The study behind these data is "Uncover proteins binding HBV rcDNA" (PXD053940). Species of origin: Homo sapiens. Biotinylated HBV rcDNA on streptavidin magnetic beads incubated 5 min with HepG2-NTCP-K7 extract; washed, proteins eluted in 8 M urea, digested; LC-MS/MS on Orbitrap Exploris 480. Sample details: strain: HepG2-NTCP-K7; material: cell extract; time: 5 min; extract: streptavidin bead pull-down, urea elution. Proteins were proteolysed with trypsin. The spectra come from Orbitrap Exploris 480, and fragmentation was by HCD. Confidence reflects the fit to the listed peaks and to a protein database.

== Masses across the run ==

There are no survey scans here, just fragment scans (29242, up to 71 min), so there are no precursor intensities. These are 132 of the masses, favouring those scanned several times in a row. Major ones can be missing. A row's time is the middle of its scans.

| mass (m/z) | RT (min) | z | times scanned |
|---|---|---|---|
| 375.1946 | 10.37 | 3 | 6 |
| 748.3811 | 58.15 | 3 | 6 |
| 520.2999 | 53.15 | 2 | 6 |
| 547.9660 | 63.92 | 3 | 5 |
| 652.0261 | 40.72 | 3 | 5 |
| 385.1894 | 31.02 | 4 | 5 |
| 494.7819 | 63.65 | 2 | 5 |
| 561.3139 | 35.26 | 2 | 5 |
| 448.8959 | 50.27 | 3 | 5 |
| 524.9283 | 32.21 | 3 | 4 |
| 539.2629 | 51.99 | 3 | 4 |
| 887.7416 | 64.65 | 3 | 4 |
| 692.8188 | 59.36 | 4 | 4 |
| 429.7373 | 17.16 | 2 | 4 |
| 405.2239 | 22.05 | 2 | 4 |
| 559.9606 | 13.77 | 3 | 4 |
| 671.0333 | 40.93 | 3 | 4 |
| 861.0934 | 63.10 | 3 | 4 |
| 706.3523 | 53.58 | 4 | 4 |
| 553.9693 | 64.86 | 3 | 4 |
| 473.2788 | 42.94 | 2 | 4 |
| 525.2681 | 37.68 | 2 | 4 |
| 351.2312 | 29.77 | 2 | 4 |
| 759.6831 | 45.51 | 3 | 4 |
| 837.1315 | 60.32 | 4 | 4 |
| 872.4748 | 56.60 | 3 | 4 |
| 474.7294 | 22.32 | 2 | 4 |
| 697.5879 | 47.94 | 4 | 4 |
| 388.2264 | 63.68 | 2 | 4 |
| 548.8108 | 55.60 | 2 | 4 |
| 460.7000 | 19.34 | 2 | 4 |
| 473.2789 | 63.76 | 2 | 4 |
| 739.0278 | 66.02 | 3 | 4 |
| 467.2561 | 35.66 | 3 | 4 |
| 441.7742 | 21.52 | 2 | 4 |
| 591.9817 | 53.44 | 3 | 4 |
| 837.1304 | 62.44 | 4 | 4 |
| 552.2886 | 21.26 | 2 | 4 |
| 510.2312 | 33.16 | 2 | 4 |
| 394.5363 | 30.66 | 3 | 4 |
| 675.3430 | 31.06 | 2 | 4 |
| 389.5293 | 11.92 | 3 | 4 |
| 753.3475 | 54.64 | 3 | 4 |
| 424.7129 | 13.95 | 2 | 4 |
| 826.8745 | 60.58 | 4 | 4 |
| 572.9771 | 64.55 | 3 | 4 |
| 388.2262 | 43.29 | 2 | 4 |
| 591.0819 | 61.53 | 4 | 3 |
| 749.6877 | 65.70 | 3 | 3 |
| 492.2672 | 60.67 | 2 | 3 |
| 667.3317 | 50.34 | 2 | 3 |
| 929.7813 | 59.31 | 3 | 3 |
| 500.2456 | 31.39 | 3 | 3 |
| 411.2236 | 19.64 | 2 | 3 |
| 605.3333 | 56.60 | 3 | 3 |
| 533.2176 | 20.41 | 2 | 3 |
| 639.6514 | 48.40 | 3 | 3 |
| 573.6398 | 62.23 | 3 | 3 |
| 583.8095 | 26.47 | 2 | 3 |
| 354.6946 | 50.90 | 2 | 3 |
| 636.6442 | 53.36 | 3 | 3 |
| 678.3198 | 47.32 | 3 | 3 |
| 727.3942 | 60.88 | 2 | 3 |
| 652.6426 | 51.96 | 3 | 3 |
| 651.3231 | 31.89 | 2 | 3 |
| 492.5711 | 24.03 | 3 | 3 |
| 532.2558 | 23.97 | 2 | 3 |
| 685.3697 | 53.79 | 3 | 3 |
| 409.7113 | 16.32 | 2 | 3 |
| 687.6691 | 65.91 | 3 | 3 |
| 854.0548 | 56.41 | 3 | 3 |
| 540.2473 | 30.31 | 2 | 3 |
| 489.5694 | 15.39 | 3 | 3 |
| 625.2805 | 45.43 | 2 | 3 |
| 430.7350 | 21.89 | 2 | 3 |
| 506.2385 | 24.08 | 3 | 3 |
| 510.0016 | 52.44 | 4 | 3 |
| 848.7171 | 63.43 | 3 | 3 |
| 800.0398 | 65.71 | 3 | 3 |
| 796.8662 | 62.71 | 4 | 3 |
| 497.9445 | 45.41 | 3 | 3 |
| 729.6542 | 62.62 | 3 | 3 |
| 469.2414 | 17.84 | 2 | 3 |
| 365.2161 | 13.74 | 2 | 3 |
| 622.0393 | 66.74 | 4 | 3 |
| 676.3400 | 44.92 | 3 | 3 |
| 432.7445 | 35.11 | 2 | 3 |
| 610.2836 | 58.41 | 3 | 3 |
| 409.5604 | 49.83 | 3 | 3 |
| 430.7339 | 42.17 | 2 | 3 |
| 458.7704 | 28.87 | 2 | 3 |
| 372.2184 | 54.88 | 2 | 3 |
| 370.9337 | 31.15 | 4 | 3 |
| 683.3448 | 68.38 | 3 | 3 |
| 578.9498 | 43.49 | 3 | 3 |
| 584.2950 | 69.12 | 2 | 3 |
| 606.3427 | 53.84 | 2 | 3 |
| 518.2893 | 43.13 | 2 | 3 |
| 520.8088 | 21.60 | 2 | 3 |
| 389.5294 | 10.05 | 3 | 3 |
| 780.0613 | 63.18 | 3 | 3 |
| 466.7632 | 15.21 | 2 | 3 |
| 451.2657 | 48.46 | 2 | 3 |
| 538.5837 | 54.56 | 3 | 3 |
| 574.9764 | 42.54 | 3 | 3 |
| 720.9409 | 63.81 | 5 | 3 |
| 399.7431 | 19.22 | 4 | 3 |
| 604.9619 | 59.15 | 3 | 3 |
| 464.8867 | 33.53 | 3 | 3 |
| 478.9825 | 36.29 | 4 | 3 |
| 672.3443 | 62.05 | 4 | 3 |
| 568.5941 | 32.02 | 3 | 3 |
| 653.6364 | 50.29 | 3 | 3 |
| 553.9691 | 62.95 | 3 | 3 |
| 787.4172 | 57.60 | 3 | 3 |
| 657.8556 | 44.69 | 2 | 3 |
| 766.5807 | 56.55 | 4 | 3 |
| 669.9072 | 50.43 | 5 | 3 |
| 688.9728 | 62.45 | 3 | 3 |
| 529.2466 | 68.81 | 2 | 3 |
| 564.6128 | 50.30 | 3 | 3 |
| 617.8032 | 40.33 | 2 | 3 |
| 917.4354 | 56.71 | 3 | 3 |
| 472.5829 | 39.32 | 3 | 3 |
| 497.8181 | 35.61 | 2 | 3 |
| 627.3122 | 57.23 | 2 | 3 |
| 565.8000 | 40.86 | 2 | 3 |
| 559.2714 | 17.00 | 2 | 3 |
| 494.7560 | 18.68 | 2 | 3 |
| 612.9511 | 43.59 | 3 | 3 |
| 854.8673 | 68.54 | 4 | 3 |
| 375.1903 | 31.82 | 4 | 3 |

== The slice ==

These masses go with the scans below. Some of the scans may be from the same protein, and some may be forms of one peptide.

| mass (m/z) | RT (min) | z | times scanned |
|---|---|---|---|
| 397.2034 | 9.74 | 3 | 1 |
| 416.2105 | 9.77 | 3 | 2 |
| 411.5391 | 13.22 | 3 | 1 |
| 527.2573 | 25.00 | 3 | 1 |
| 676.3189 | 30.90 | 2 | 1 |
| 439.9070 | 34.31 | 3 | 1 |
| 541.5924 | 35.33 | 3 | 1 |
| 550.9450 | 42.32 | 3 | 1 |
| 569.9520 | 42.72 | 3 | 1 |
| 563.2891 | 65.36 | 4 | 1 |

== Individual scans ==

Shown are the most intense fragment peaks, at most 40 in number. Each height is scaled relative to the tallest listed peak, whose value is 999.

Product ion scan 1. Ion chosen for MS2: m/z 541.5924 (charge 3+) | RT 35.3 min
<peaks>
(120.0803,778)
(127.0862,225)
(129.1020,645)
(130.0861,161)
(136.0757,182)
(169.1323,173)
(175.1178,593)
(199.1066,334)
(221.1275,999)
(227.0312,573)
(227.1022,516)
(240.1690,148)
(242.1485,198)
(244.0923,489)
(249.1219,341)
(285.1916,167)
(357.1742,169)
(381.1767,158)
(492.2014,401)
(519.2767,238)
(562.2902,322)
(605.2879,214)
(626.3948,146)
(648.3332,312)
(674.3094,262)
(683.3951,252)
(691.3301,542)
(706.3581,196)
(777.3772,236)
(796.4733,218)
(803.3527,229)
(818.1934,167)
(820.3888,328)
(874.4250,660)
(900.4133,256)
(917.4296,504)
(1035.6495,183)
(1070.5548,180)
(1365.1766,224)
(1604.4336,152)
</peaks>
Top hit: TFDQLTPEESK[Carbamyl]ER
Confidence: strong
From: Calumenin (CALU, O43852)
Annotation: 120.0803 = imm. F | 175.1178 = y1 | 199.1066 = internal TP | 221.1275 = a2 | 227.1022 = internal PE | 242.1485 = internal QL | 244.0923 = internal DQ | 249.1219 = b2 | 357.1742 = internal DQL | 492.2014 = b4 | 562.2902 = y4 | 605.2879 = b5 | 674.3094 = y5-NH3 | 691.3301 = y5 | 803.3527 = y6-NH3 | 917.4296 = y7

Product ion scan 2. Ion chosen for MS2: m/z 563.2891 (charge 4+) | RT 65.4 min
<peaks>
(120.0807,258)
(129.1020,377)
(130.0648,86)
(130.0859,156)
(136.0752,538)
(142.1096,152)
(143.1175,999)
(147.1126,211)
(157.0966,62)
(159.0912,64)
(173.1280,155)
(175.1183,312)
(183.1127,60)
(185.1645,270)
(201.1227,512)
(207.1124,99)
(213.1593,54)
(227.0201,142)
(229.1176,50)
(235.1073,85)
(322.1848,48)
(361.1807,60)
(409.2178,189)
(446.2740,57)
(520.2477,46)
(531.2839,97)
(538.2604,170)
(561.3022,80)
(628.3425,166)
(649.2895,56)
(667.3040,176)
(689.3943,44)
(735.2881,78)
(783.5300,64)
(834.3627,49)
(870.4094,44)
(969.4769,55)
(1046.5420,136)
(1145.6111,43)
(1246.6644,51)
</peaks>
Top hit: none found

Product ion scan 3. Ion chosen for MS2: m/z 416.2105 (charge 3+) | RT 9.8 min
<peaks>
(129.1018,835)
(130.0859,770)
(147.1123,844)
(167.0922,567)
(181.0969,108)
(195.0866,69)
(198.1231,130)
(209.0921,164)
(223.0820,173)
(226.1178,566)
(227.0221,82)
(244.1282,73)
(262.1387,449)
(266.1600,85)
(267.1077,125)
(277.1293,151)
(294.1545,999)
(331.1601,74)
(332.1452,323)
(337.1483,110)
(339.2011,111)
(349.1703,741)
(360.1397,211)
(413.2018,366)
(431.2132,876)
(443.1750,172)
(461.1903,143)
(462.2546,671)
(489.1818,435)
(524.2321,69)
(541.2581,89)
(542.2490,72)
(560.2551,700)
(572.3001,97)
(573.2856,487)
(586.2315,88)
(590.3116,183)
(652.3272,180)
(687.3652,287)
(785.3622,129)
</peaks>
Top hit: [Carbamidomethyl]-VHHEPQLSDK
Confidence: weak
Runners-up: VH[Carbamidomethyl]HEPQLSDK (very weak)
From: Calumenin (CALU, O43852), if the peptide is right
Annotation, taking the likeliest candidate: 129.1018 = a1 | 130.0859 = y1-NH3 | 147.1123 = y1 | 198.1231 = internal PQ-CO | 226.1178 = internal PQ | 244.1282 = y2-H2O | 262.1387 = y2 | 266.1600 = a2 | 267.1077 = internal HE | 294.1545 = b2 | 331.1601 = y3-H2O | 332.1452 = y3-NH3 | 339.2011 = internal PQL | 349.1703 = y3 | 413.2018 = b3-H2O | 431.2132 = b3 | 462.2546 = y4 | 541.2581 = internal PQLSD | 542.2490 = b4-H2O | 560.2551 = b4 | 572.3001 = y5-H2O | 573.2856 = y5-NH3 | 590.3116 = y5 | 687.3652 = y6 | 785.3622 = b6

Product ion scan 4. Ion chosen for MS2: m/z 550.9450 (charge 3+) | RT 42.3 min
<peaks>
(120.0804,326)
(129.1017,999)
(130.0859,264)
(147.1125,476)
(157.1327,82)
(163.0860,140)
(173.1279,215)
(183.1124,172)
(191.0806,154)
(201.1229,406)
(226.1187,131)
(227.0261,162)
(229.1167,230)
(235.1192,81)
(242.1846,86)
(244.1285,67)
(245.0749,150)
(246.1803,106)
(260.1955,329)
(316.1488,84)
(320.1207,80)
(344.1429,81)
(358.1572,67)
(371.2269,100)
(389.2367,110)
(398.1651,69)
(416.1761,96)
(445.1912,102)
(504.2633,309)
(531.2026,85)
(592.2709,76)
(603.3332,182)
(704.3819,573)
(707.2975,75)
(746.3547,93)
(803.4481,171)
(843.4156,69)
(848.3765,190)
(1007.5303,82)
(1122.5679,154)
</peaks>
Top hit: IDGDKDGFVTVDELK
Confidence: very strong
From: Calumenin (CALU, O43852)
Annotation: 120.0804 = imm. F | 129.1017 = y1-H2O | 130.0859 = y1-NH3 | 147.1125 = y1 | 201.1229 = a2 | 229.1167 = b2 | 242.1846 = y2-H2O | 244.1285 = internal DK | 245.0749 = internal DE | 260.1955 = y2 | 316.1488 = internal TVD | 320.1207 = internal DGF | 344.1429 = internal VDE | 358.1572 = internal DEL | 371.2269 = y3-H2O | 389.2367 = y3 | 416.1761 = b8-NH3(2+) | 445.1912 = internal TVDE | 504.2633 = y4 | 603.3332 = y5 | 704.3819 = y6 | 803.4481 = y7 | 848.3765 = b8 | 1007.5303 = y9 | 1122.5679 = y10

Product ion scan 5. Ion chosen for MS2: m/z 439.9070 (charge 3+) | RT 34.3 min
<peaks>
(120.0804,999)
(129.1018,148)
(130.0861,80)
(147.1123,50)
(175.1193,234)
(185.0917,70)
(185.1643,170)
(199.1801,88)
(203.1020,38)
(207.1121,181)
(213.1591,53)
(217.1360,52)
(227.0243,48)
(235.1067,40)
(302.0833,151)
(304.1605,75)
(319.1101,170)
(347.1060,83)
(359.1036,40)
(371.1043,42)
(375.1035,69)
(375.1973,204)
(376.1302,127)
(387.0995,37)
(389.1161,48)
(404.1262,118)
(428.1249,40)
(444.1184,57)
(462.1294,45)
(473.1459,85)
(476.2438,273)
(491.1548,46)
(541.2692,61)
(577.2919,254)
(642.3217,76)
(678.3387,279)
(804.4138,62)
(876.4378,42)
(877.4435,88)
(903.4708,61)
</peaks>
Top hit: LGMIVDKIDADK
Confidence: strong
From: a variant or close relative of Calumenin (CALU, O43852)
Annotation: 129.1018 = y1-H2O | 130.0861 = y1-NH3 | 147.1123 = y1 | 577.2919 = b11-H2O(2+) | 804.4138 = y7 | 903.4708 = y8

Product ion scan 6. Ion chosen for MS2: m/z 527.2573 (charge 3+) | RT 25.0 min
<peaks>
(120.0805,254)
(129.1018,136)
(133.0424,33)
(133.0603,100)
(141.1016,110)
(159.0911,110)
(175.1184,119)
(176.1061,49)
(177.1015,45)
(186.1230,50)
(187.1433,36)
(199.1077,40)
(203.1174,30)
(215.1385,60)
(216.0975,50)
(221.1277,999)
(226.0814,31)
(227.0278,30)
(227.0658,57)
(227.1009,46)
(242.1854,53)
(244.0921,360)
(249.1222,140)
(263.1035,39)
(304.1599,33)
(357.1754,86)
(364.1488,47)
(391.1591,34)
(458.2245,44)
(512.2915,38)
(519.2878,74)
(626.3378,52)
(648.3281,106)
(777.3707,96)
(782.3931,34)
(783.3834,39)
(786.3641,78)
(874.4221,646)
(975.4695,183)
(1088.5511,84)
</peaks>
Against scan 1, the neutral mass is about 43.01 Da lighter. Shared peaks include scan 1's b2 and y1. Shifted by that mass: that scan's y4 to 519.2878, y5 to 648.3281, y7 to 874.4221.
Top hit: TFDQLTPEESKER
Confidence: very strong
From: Calumenin (CALU, O43852)
Annotation: 120.0805 = imm. F | 175.1184 = y1 | 187.1433 = internal LT-CO | 199.1077 = internal TP | 215.1385 = internal LT | 216.0975 = internal DQ-CO | 221.1277 = a2 | 227.1009 = internal PE | 244.0921 = internal DQ | 249.1222 = b2 | 263.1035 = internal FD | 304.1599 = y2 | 357.1754 = internal DQL | 364.1488 = b3 | 391.1591 = internal FDQ | 458.2245 = internal DQLT | 519.2878 = y4 | 648.3281 = y5 | 777.3707 = y6 | 786.3641 = b7-NH3 | 874.4221 = y7 | 975.4695 = y8 | 1088.5511 = y9

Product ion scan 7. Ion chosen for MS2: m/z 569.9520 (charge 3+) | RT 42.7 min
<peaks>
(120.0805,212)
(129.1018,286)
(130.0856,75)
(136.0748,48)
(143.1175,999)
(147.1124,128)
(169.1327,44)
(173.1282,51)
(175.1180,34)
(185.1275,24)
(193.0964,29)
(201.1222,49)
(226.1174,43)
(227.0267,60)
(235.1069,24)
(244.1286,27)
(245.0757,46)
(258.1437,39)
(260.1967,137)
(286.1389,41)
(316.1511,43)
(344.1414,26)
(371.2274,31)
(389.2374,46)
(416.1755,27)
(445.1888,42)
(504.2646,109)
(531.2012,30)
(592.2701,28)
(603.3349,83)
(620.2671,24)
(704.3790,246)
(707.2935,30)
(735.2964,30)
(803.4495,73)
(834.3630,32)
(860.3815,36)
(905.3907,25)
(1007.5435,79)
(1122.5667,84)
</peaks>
Compared with scan 4, this peptide measures about 57.02 Da heavier. Recurring here: that scan's y2, y3, y4, y5, y6, y7, y9 and y10. Moved by the same mass: scan 4's b2 to 286.1389, b8 to 905.3907.
Top hit: [Carbamidomethyl]-IDGDKDGFVTVDELK
Confidence: moderate
From: Calumenin (CALU, O43852), if the peptide is right
Annotation: 120.0805 = imm. F | 129.1018 = y1-H2O | 130.0856 = y1-NH3 | 143.1175 = a1 | 147.1124 = y1 | 173.1282 = internal VT-CO | 201.1222 = internal VT | 244.1286 = internal DK | 245.0757 = internal DE | 258.1437 = a2 | 260.1967 = y2 | 286.1389 = b2 | 316.1511 = internal TVD | 344.1414 = internal VDE | 371.2274 = y3-H2O | 389.2374 = y3 | 416.1755 = internal DGDK | 445.1888 = internal TVDE | 504.2646 = y4 | 603.3349 = y5 | 704.3790 = y6 | 803.4495 = y7 | 905.3907 = b8 | 1007.5435 = y9 | 1122.5667 = y10

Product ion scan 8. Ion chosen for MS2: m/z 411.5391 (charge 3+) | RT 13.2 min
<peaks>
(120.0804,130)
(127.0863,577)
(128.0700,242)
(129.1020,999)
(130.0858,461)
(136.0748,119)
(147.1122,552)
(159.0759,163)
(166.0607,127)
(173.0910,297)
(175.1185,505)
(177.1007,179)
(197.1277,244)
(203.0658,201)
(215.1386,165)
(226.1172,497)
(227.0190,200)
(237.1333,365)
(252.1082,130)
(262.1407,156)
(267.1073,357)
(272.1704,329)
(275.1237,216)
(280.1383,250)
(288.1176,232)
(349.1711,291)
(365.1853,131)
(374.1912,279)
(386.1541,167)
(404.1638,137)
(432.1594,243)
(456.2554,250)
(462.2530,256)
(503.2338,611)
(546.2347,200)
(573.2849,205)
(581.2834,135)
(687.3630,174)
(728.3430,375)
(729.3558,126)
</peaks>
Top hit: unknown

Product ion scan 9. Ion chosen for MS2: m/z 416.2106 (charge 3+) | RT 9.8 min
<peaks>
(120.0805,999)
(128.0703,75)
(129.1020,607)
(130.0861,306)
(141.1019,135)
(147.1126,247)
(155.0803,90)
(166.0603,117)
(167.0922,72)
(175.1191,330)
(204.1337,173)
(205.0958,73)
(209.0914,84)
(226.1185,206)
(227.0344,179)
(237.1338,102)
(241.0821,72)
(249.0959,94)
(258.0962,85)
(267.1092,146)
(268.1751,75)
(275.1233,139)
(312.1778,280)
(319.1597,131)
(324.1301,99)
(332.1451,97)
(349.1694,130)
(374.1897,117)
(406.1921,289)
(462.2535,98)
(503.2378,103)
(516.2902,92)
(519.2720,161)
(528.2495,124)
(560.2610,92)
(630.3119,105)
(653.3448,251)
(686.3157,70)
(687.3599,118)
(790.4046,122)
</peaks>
Top hit: VHHEPQLSD[Carbamidomethyl]K
Confidence: very weak
Runners-up: VHHE[Carbamidomethyl]PQLSDK (very weak); VHH[Carbamidomethyl]EPQLSDK (very weak)
From: Calumenin (CALU, O43852), if the peptide is right
Annotation, taking the likeliest candidate: 129.1020 = y1-H2O | 130.0861 = y1-NH3 | 147.1126 = y1 | 237.1338 = b2 | 319.1597 = y2 | 374.1897 = b3 | 406.1921 = y3 | 503.2378 = b4 | 519.2720 = y4 | 630.3119 = y5-NH3

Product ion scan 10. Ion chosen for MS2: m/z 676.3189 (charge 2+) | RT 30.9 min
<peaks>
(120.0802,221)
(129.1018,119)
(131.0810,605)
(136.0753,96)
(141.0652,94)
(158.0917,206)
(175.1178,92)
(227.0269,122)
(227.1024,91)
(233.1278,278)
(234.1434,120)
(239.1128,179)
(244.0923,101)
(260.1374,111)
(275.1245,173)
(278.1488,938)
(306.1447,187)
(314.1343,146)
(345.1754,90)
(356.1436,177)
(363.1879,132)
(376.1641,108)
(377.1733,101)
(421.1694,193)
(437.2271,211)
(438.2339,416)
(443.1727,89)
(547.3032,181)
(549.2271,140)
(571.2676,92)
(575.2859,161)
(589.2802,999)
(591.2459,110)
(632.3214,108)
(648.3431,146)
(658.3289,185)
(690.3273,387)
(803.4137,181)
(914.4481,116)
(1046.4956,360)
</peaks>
Top hit: [Carbamidomethyl]-TFDQLTPEESK
Confidence: very weak
From: Calumenin (CALU, O43852), if the peptide is right
Annotation: 120.0802 = imm. F | 129.1018 = y1-H2O | 131.0810 = a1 | 227.1024 = internal PE | 234.1434 = y2 | 244.0923 = internal DQ | 278.1488 = a2 | 306.1447 = b2 | 345.1754 = y3-H2O | 356.1436 = internal PEE | 363.1879 = y3 | 421.1694 = b3 | 443.1727 = internal PEES | 549.2271 = b4 | 571.2676 = y5-H2O | 589.2802 = y5 | 690.3273 = y6 | 803.4137 = y7 | 914.4481 = y8-NH3 | 1046.4956 = y9

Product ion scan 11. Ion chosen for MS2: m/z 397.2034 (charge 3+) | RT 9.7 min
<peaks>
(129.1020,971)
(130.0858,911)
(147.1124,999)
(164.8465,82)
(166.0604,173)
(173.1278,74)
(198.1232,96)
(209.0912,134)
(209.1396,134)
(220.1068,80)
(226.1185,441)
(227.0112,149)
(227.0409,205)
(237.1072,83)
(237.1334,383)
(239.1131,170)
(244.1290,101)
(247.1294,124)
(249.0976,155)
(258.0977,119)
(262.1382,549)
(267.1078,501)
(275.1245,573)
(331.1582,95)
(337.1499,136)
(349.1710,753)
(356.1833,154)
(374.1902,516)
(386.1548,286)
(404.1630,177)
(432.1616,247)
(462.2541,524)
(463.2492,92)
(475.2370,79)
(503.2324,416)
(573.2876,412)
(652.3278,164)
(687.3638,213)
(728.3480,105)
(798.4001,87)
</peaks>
Top hit: VHHEPQLSDK
Confidence: very strong
From: Calumenin (CALU, O43852)
Annotation: 129.1020 = y1-H2O | 130.0858 = y1-NH3 | 147.1124 = y1 | 198.1232 = internal PQ-CO | 209.1396 = a2 | 226.1185 = internal PQ | 237.1334 = b2 | 239.1131 = internal HE-CO | 244.1290 = y2-H2O | 247.1294 = internal HH-CO | 249.0976 = internal HE-H2O | 262.1382 = y2 | 267.1078 = internal HE | 275.1245 = internal HH | 331.1582 = y3-H2O | 349.1710 = y3 | 356.1833 = b3-H2O | 374.1902 = b3 | 386.1548 = internal HHE-H2O | 404.1630 = internal HHE | 462.2541 = y4 | 475.2370 = a4 | 503.2324 = b4 | 573.2876 = y5-NH3 | 687.3638 = y6 | 728.3480 = b6 | 798.4001 = y7-H2O

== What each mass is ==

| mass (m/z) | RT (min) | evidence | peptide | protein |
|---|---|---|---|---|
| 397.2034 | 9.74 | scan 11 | VHHEPQLSDK | CALU |
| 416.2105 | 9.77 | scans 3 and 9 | [Carbamidomethyl]-VHHEPQLSDK (uncertain) | CALU, if the peptide is right |
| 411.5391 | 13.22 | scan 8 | no label | - |
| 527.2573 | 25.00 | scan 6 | TFDQLTPEESKER | CALU |
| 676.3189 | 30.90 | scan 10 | [Carbamidomethyl]-TFDQLTPEESK (only a guess) | CALU, if the peptide is right |
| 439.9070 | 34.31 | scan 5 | LGMIVDKIDADK | a variant or close relative of CALU |
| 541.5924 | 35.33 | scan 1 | TFDQLTPEESK[Carbamyl]ER | CALU |
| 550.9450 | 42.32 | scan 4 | IDGDKDGFVTVDELK | CALU |
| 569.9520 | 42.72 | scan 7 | [Carbamidomethyl]-IDGDKDGFVTVDELK (uncertain) | CALU, if the peptide is right |
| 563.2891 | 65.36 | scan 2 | no label | - |

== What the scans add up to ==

- Scans 1, 4, 5, 6 and 11: 4 peptides of Calumenin (CALU, O43852) or of its close relatives. Scans 3, 7, 9 and 10 may belong here too.